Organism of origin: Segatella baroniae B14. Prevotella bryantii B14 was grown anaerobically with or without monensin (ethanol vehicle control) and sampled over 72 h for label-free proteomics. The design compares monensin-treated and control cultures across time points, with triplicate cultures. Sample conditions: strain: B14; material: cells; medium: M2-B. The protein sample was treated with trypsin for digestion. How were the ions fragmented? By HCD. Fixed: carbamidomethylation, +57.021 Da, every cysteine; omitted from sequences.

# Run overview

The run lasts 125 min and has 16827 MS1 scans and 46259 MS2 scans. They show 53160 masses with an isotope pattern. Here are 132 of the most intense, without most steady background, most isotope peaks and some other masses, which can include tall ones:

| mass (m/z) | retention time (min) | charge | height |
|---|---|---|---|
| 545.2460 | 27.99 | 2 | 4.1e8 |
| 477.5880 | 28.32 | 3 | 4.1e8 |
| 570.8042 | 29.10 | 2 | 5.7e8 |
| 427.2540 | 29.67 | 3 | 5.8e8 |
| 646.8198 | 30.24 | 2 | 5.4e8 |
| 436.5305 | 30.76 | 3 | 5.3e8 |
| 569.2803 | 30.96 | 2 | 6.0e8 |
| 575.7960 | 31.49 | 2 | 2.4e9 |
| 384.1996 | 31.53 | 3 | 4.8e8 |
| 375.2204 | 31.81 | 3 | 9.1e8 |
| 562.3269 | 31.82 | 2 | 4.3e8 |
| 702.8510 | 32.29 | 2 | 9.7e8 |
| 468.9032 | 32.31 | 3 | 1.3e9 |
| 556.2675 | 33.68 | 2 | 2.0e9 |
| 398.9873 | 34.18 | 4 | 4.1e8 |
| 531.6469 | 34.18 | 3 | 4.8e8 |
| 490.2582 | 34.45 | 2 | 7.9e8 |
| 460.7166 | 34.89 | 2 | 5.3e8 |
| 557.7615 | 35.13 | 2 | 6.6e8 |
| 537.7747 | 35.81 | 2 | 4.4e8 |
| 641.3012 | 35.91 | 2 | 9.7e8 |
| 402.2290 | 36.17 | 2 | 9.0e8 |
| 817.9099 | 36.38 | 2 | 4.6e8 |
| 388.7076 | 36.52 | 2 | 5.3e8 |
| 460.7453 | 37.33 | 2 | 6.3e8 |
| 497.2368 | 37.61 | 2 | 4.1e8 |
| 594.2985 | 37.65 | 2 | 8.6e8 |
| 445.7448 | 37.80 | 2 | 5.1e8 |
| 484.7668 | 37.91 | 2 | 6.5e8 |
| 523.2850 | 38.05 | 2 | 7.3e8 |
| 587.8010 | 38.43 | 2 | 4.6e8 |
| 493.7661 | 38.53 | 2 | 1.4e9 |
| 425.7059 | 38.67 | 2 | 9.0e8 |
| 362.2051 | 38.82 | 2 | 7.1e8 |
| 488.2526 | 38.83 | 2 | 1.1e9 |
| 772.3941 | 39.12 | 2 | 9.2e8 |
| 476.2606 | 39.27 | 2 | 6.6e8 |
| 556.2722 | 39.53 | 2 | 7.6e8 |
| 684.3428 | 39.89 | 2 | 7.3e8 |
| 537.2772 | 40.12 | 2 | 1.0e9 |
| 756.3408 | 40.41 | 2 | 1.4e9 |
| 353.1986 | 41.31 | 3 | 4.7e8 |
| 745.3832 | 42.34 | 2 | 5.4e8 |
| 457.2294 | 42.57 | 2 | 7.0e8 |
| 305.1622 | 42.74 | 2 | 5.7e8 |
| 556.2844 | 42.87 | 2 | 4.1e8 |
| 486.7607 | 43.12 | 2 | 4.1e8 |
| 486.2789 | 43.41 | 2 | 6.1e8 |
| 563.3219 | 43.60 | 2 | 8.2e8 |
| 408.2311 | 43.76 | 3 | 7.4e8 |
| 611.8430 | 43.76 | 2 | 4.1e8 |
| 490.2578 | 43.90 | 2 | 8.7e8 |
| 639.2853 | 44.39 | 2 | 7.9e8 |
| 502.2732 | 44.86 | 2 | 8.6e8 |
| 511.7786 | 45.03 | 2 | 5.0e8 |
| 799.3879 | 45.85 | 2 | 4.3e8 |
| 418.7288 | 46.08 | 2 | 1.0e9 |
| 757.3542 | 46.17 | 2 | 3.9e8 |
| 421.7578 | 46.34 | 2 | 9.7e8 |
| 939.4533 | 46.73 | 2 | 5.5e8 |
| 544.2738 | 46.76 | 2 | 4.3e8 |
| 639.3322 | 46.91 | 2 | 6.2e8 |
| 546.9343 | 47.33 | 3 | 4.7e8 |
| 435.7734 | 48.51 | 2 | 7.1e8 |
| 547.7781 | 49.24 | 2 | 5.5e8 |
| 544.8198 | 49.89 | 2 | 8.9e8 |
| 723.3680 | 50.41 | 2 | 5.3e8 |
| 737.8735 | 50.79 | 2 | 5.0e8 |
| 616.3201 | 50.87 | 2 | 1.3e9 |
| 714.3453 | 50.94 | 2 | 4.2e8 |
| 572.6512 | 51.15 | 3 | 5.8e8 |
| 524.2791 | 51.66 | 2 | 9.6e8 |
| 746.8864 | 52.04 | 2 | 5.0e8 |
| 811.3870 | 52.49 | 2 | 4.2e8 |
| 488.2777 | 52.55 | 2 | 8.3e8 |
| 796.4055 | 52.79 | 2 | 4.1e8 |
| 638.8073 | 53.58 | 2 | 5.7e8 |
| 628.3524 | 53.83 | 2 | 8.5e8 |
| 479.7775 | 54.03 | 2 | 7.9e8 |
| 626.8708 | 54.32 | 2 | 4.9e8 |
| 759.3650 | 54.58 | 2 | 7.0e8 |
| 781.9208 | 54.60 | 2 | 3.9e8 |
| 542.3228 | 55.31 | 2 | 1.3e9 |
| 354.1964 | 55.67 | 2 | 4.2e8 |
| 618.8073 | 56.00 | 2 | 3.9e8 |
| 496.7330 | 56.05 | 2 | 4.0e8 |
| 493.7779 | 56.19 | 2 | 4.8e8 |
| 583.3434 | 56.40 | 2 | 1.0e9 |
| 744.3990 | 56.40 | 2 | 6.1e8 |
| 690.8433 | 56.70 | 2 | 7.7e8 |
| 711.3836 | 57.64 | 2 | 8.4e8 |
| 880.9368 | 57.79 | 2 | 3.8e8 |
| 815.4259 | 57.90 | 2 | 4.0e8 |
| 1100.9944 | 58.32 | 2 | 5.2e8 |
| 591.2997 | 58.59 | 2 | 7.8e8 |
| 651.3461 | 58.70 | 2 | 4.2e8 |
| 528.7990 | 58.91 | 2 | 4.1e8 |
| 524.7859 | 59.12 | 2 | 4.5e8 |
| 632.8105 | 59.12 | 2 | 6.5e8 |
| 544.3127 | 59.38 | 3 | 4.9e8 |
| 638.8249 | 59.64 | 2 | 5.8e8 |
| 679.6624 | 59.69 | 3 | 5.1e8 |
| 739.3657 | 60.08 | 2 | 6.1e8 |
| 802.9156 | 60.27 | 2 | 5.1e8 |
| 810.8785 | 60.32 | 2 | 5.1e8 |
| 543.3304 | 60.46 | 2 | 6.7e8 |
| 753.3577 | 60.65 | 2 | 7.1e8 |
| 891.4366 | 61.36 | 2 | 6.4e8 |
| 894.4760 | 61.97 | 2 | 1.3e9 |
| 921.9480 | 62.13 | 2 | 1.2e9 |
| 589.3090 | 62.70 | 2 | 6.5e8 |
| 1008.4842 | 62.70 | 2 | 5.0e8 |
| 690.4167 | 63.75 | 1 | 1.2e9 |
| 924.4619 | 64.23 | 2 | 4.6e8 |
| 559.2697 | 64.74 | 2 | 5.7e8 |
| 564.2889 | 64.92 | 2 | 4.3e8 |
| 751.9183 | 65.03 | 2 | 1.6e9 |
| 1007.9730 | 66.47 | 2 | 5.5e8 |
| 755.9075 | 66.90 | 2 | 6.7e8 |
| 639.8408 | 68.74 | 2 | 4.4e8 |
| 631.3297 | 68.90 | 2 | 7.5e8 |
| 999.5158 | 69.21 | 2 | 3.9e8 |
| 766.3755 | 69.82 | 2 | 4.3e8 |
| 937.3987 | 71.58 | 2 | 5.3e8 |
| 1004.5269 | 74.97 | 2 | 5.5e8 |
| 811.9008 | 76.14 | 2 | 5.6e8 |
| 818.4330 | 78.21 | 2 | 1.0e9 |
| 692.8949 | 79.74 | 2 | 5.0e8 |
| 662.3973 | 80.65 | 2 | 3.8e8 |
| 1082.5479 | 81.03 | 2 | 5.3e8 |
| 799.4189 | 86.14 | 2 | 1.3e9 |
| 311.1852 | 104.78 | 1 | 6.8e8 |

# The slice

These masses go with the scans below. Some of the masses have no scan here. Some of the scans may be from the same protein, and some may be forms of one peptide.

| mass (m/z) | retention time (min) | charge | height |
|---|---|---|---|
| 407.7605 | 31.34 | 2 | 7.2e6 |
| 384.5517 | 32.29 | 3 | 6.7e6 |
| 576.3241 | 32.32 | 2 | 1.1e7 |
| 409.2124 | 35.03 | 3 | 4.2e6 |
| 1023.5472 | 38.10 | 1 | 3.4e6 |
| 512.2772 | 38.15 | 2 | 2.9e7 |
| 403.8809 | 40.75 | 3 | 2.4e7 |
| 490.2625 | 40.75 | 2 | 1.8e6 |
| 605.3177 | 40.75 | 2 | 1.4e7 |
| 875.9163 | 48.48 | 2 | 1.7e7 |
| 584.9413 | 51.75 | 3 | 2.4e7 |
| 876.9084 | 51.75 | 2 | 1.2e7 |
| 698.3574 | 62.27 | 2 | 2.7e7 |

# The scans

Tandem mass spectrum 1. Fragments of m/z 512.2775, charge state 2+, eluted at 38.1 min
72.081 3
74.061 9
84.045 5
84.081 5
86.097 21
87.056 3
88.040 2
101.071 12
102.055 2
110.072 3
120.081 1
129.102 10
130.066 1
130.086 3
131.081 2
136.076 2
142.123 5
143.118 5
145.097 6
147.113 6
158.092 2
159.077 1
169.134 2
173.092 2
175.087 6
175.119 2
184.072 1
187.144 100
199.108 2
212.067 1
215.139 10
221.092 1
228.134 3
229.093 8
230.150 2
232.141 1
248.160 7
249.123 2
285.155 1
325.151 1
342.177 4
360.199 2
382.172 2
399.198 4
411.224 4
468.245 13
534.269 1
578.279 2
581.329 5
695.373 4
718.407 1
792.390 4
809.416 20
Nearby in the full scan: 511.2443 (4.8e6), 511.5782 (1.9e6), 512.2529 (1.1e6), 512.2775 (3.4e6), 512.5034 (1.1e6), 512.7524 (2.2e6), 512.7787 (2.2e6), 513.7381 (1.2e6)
Putative peptide: TINNIGYTK (0.99)
Fragment assignments:
y1+: 147.113
y2+: 248.160
y3+: 411.224
y4+: 468.245
y5+: 581.329
y6+: 695.373
y7+: 809.416
b2+: 215.139
y1-H2O+: 129.102
y1-NH3+: 130.086
y2-H2O+: 230.150
y7-NH3+: 792.390
a1+: 74.061
a2+: 187.144
internal GY: 221.092
internal IN: 228.134
internal NN: 229.093
internal NIG: 285.155
internal INN: 342.177
internal NNIG: 399.198
K-NH3 immonium: 84.081
L/I immonium: 86.097
N immonium: 87.056
Y immonium: 136.076

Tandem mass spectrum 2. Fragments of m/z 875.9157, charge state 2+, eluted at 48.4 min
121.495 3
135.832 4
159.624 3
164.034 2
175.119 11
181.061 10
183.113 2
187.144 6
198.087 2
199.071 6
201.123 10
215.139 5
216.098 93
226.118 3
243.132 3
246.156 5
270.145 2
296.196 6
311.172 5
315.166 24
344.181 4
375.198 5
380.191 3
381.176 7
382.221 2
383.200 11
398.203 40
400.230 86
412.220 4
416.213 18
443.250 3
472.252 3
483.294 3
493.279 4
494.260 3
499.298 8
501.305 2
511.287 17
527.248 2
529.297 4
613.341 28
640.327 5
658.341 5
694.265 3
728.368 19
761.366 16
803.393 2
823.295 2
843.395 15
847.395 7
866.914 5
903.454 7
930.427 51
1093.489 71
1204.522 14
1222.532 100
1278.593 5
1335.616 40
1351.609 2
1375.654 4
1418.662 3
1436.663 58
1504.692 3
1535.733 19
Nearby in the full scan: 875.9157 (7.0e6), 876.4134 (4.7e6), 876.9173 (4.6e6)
Putative peptide: SQVTIEYSDDNVPQR (0.99)
Fragment assignments:
y1+: 175.119
y3+: 400.230
y4+: 499.298
y5+: 613.341
y6+: 728.368
y7+: 843.395
y8+: 930.427
y9+: 1093.489
y10+: 1222.532
y11+: 1335.616
y12+: 1436.663
y13+: 1535.733
b2+: 216.098
b3+: 315.166
b4+: 416.213
b5+: 529.297
b6+: 658.341
b12+: 1351.609
y3-H2O+: 382.221
y3-NH3+: 383.200
y10-H2O+: 1204.522
y12-H2O+: 1418.662
b2-H2O+: 198.087
b2-NH3+: 199.071
b4-H2O+: 398.203
b5-H2O+: 511.287
b6-H2O+: 640.327
b7-H2O+: 803.393
a5+: 501.305
prec-H2O++: 866.914
internal VT-H2O: 183.113
internal TI-CO: 187.144
internal VT: 201.123
internal TI: 215.139
internal PQ: 226.118
internal IE: 243.132
internal NVP: 311.172
internal TIE: 344.181
internal VTIE: 443.250

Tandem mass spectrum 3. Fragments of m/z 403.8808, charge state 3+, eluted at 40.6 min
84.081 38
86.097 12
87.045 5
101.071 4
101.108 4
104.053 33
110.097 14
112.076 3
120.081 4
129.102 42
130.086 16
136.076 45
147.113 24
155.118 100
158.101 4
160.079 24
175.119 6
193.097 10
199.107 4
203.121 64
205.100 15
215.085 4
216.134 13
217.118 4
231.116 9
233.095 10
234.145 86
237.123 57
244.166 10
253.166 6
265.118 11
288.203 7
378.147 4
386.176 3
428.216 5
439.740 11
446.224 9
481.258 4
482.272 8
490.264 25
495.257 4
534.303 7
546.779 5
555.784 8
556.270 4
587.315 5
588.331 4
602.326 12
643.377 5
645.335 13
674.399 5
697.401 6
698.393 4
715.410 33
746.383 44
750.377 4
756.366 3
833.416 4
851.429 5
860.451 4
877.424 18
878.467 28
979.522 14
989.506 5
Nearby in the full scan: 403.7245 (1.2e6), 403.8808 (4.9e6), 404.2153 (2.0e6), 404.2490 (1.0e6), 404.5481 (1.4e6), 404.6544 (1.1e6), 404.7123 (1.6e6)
Putative peptide: VMTYLRPDSK (0.99)
Fragment assignments:
y1+: 147.113
y2+: 234.145
y4+: 446.224
y5+: 602.326
y6+: 715.410
y7+: 878.467
y7++: 439.740
y8+: 979.522
y8++: 490.264
y9++: 555.784
b2+: 231.116
y1-H2O+: 129.102
y1-NH3+: 130.086
y2-H2O+: 216.134
y2-NH3+: 217.118
y4-H2O+: 428.216
y6-H2O+: 697.401
y8-H2O++: 481.258
y9-H2O++: 546.779
a2+: 203.121
internal MT-CO: 205.100
internal MT-H2O: 215.085
internal MT: 233.095
internal TY-CO: 237.123
internal TY: 265.118
internal LRPD: 482.272
internal TYLR: 534.303
K-NH3 immonium: 84.081
L/I immonium: 86.097
K immonium: 101.108
M immonium: 104.053
Y immonium: 136.076

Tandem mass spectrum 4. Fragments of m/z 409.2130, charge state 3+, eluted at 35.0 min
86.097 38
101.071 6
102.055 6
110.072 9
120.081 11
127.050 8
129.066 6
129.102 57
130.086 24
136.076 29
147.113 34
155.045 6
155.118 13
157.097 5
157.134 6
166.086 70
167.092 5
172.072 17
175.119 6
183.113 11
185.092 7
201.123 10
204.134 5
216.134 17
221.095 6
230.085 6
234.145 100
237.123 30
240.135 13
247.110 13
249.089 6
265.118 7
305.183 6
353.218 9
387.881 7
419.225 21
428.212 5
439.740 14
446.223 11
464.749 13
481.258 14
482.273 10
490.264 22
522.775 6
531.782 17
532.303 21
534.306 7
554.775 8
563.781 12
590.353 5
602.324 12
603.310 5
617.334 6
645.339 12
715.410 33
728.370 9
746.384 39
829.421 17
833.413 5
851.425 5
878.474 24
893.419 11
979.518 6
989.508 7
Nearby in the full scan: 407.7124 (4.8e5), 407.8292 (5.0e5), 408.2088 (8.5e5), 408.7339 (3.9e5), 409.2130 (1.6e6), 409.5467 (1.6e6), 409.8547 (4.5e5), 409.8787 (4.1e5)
Relative to scan 3, this peptide measures about 16.00 Da heavier. Recurring here: that scan's y2+, y4+, y5+, y6+, y7+, y7++, y8+ and y8++. Moved by the same mass, divided by the ion's charge: scan 3's b2+ to 247.110, y9++ to 563.781.
Putative peptide: VM[Oxidation]TYLRPDSK (0.99)
Fragment assignments:
y1+: 147.113
y2+: 234.145
y4+: 446.223
y5+: 602.324
y6+: 715.410
y7+: 878.474
y7++: 439.740
y8+: 979.518
y8++: 490.264
y9++: 563.781
b2+: 247.110
y1-H2O+: 129.102
y1-NH3+: 130.086
y2-H2O+: 216.134
y3-H2O++: 166.086
y4-H2O+: 428.212
y8-H2O++: 481.258
y9-CH4SO++: 531.782
y9-H2O++: 554.775
b2-CH4SO+: 183.113
prec-CH4SO+++: 387.881
internal M[Oxidation]T-CO: 221.095
internal TY-CO: 237.123
internal M[Oxidation]T: 249.089
internal TY: 265.118
internal LRPD: 482.273
internal TYLR: 534.306
L/I immonium: 86.097
Y immonium: 136.076

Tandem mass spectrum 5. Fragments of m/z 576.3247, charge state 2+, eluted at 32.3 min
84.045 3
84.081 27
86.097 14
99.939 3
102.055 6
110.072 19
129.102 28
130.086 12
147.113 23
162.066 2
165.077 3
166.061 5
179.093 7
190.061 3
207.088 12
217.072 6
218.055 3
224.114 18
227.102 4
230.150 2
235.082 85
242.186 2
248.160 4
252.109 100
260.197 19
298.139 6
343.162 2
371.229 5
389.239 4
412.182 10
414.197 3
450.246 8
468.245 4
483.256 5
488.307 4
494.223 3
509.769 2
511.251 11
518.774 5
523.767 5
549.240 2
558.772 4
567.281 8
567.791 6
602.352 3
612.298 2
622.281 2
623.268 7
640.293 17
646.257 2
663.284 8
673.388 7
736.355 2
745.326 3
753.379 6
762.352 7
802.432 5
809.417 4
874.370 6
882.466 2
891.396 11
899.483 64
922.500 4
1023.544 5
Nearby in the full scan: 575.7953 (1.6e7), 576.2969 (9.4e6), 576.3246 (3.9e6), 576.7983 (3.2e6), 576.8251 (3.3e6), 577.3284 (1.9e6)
Compared with scan 1, the neutral mass is about 128.09 Da heavier. Recurring here: scan 1's y1+, y2+, y4+ and y7+.
Putative peptide: KTINNIGYTK (0.90)
Fragment assignments:
y1+: 147.113
y2+: 248.160
y4+: 468.245
y7+: 809.417
y8+: 922.500
y9+: 1023.544
b2+: 230.150
y1-H2O+: 129.102
y1-NH3+: 130.086
K-NH3 immonium: 84.081
L/I immonium: 86.097
Probably co-isolated: NHPEANVEIK (2+), giving b2+ 252.109, y2+ 260.197, y3+ 389.239, y4+ 488.307, b5+ 549.240, y5+ 602.352, b6+ 663.284, y6+ 673.388, b7+ 762.352, y7+ 802.432, b8+ 891.396, y8+ 899.483

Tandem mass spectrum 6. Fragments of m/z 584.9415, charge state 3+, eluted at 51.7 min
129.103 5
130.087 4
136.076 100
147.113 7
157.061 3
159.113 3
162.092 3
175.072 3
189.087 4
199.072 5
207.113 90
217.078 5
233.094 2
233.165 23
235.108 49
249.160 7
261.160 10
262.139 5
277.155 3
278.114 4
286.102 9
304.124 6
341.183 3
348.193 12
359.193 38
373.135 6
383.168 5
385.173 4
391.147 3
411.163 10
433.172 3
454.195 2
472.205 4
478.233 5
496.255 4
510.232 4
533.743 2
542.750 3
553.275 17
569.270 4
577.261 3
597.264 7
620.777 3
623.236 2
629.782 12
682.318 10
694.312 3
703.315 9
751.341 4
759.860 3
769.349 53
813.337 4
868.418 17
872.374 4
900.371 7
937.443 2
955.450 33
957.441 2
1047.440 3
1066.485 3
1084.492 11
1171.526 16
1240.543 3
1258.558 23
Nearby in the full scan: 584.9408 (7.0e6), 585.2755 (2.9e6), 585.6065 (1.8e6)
Putative peptide: AYLFSSESVSEGHPDK (0.99)
Fragment assignments:
y1+: 147.113
y2+: 262.139
y3+: 359.193
y4+: 496.255
y5+: 553.275
y6+: 682.318
y7+: 769.349
y8+: 868.418
y9+: 955.450
y9++: 478.233
y10+: 1084.492
y10++: 542.750
y11+: 1171.526
y12+: 1258.558
y12++: 629.782
y13++: 703.315
y14++: 759.860
b2+: 235.108
b3+: 348.193
y1-H2O+: 129.103
y1-NH3+: 130.087
y3-H2O+: 341.183
y7-H2O+: 751.341
y9-H2O+: 937.443
y10-H2O+: 1066.485
y10-H2O++: 533.743
y11-H2O++: 577.261
y12-H2O+: 1240.543
y12-H2O++: 620.777
y13-H2O++: 694.312
a2+: 207.113
internal SS-H2O: 157.061
internal SS: 175.072
internal LF-CO: 233.165
internal YL-CO: 249.160
internal LF: 261.160
internal YL: 277.155
internal SSES: 391.147
internal SEGH: 411.163
Y immonium: 136.076

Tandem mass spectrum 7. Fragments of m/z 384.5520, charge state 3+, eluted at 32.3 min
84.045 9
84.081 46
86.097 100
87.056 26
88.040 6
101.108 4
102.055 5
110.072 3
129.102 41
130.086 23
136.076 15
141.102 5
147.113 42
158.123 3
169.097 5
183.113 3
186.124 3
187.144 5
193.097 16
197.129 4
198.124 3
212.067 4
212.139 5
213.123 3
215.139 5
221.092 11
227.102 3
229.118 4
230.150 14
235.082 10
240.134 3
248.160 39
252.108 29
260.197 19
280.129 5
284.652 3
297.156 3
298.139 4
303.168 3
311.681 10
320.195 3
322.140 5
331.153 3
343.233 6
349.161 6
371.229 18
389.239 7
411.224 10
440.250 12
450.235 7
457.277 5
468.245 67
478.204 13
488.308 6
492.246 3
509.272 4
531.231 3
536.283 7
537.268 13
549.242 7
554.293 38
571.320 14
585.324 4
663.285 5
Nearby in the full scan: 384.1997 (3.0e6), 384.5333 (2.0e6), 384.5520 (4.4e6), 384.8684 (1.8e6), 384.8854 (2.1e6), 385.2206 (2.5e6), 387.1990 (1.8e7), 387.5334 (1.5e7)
The same neutral mass as scan 5, in a different charge state and at about the same time. Shared peaks include scan 5's b2+, y1+, y2+ and y4+.
Putative peptide: KTINNIGYTK (0.99)
Fragment assignments:
y1+: 147.113
y2+: 248.160
y3+: 411.224
y4+: 468.245
b2+: 230.150
b3+: 343.233
b4+: 457.277
b5+: 571.320
y1-H2O+: 129.102
y1-NH3+: 130.086
y4-H2O+: 450.235
b2-H2O+: 212.139
b2-NH3+: 213.123
b4-NH3+: 440.250
b5-NH3+: 554.293
a1+: 101.108
internal TI-CO: 187.144
internal GY-CO: 193.097
internal TI-H2O: 197.129
internal TI: 215.139
internal GY: 221.092
internal GYT: 322.140
K-NH3 immonium: 84.081
L/I immonium: 86.097
N immonium: 87.056
Y immonium: 136.076
Probably co-isolated: NHPEANVEIK (3+), giving b2+ 252.108, y2+ 260.197, b3+ 349.161, y3+ 389.239, b4+ 478.204, y4+ 488.308, b5+ 549.242, b6+ 663.285

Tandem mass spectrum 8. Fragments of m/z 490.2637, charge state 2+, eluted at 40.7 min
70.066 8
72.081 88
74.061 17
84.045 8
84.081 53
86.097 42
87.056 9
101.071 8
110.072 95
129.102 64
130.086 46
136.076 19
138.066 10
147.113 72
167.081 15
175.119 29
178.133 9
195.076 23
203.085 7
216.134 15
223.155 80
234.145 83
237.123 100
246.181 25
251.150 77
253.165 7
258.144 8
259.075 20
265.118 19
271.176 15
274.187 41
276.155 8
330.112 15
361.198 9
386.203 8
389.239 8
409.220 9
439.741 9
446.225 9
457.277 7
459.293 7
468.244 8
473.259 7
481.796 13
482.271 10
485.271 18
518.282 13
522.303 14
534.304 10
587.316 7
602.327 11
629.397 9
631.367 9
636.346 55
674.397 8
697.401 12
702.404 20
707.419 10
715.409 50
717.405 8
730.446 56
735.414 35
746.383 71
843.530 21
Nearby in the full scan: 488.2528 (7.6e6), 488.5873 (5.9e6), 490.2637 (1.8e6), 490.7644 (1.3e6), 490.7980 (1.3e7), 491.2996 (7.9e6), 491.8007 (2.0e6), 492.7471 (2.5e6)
Compared with scan 3, the neutral mass is about 230.11 Da lighter. The two peak together, so the shorter may have broken off the longer in the ion source. Shared peaks include scan 3's y1+, y2+, y4+, y5+, y6+ and y7++.
Putative peptide: TYLRPDSK (0.99)
Fragment assignments:
y1+: 147.113
y2+: 234.145
y4+: 446.225
y5+: 602.327
y6+: 715.409
y7++: 439.741
b2+: 265.118
b4+: 534.304
b6+: 746.383
y1-H2O+: 129.102
y1-NH3+: 130.086
y2-H2O+: 216.134
y6-H2O+: 697.401
a1+: 74.061
a2+: 237.123
internal LRPD: 482.271
P immonium: 70.066
K-NH3 immonium: 84.081
L/I immonium: 86.097
Y immonium: 136.076

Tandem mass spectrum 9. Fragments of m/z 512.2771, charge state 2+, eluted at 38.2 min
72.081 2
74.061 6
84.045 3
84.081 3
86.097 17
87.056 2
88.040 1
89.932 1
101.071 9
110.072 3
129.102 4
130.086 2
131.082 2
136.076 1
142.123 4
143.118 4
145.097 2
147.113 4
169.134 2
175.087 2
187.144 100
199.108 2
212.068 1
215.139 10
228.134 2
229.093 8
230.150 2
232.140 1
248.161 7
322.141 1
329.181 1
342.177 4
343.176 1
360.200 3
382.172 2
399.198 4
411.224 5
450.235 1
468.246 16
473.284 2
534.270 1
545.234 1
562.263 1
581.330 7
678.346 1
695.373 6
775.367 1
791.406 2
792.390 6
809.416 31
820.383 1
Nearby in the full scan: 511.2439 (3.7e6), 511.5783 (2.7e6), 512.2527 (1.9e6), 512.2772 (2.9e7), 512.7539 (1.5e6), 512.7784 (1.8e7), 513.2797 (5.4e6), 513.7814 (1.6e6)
Same precursor as scan 1 and at about the same time. The peaks in common include that scan's b2+, y1+, y2+, y3+, y4+, y5+, y6+ and y7+.
Putative peptide: TINNIGYTK (0.99)
Fragment assignments:
y1+: 147.113
y2+: 248.161
y3+: 411.224
y4+: 468.246
y5+: 581.330
y6+: 695.373
y7+: 809.416
b2+: 215.139
b3+: 329.181
y1-H2O+: 129.102
y1-NH3+: 130.086
y2-H2O+: 230.150
y4-H2O+: 450.235
y6-NH3+: 678.346
y7-H2O+: 791.406
y7-NH3+: 792.390
a1+: 74.061
a2+: 187.144
internal IN: 228.134
internal NN: 229.093
internal GYT: 322.141
internal INN: 342.177
internal NNIG: 399.198
K-NH3 immonium: 84.081
L/I immonium: 86.097
N immonium: 87.056
Y immonium: 136.076

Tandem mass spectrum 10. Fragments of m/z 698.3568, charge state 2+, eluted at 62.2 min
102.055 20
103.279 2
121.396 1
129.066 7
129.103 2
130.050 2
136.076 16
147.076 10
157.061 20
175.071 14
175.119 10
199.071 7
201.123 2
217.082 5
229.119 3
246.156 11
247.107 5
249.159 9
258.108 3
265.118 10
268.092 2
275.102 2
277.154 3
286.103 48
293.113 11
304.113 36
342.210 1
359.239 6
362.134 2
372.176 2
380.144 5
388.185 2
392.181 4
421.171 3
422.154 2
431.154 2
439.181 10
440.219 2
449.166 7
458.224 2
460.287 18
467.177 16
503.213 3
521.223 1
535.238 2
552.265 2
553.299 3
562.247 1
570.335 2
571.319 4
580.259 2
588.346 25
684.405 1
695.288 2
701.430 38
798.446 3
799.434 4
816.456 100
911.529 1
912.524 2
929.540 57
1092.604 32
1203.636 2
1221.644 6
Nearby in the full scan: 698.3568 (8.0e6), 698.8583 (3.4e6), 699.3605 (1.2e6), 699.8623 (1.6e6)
Putative peptide: SSEYIDLQTIAR (0.99)
Fragment assignments:
y1+: 175.119
y2+: 246.156
y3+: 359.239
y4+: 460.287
y5+: 588.346
y6+: 701.430
y7+: 816.456
y8+: 929.540
y9+: 1092.604
y10+: 1221.644
b2+: 175.071
b3+: 304.113
b4+: 467.177
b5+: 580.259
b6+: 695.288
y3-NH3+: 342.210
y5-H2O+: 570.335
y5-NH3+: 571.319
y6-NH3+: 684.405
y7-H2O+: 798.446
y7-NH3+: 799.434
y8-H2O+: 911.529
y10-H2O+: 1203.636
b2-H2O+: 157.061
b3-H2O+: 286.103
b4-H2O+: 449.166
b5-H2O+: 562.247
a2+: 147.076
a4+: 439.181
a5+: 552.265
internal SE-H2O: 199.071
internal ID-CO: 201.123
internal SE: 217.082
internal ID: 229.119
internal YI-CO: 249.159
internal EY-CO: 265.118
internal EY-H2O: 275.102
internal YI: 277.154
internal EY: 293.113
internal SEY-H2O: 362.134
internal SEY: 380.144
internal YID: 392.181
internal DLQT: 458.224
internal EYID: 521.223
E immonium: 102.055
Y immonium: 136.076
y8-H2O+ isotope: 912.524

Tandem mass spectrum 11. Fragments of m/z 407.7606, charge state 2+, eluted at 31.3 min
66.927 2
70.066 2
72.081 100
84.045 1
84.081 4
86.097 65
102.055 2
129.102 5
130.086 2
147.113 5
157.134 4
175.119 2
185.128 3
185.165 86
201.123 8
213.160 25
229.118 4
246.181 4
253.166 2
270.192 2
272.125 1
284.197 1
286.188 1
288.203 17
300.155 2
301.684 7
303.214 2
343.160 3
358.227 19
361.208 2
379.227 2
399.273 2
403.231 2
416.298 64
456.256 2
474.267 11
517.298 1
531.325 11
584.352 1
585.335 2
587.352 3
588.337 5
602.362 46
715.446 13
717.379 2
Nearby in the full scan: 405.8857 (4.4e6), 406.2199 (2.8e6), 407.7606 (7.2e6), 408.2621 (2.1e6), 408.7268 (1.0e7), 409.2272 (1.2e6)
Putative peptide: VLADIRK (0.99)
Fragment assignments:
y1+: 147.113
y2+: 303.214
y3+: 416.298
y4+: 531.325
y5+: 602.362
y5++: 301.684
y6+: 715.446
y6++: 358.227
b2+: 213.160
b3+: 284.197
y1-H2O+: 129.102
y1-NH3+: 130.086
y2-NH3+: 286.188
y3-NH3+: 399.273
y5-H2O+: 584.352
y5-NH3+: 585.335
a2+: 185.165
internal LA-CO: 157.134
internal LA: 185.128
internal IR: 270.192
internal ADIR: 456.256
V immonium: 72.081
K-NH3 immonium: 84.081
L/I immonium: 86.097
Probably co-isolated: VEAGVDVK (2+), giving b2+ 229.118, y2+ 246.181, b3+ 300.155, y3+ 361.208, y5+ 517.298, y6+ 588.337, y7+ 717.379

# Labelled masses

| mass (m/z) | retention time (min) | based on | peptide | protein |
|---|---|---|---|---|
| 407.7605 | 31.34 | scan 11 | VLADIRK | metK |
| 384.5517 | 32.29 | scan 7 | KTINNIGYTK | metK |
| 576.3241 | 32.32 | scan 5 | KTINNIGYTK | metK |
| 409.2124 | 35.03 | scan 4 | VM[Oxidation]TYLRPDSK | metK |
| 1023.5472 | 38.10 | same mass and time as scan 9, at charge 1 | TINNIGYTK | metK |
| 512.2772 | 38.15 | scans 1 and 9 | TINNIGYTK | metK |
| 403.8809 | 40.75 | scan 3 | VMTYLRPDSK | metK |
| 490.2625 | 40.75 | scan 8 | TYLRPDSK | metK |
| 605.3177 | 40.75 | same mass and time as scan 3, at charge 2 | VMTYLRPDSK | metK |
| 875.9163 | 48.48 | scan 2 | SQVTIEYSDDNVPQR | metK |
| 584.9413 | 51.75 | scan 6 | AYLFSSESVSEGHPDK | metK |
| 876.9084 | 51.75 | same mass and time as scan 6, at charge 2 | AYLFSSESVSEGHPDK | metK |
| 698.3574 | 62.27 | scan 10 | SSEYIDLQTIAR | metK |

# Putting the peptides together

- Scans 1, 2, 3, 4, 5, 6, 7, 8, 9, 10 and 11: 8 peptides of S-adenosylmethionine synthase (metK, D8DT36, Segatella baroniae). These scans cover residues 2-17, 58-79, 147-153 and 157-181 of its 418 residues.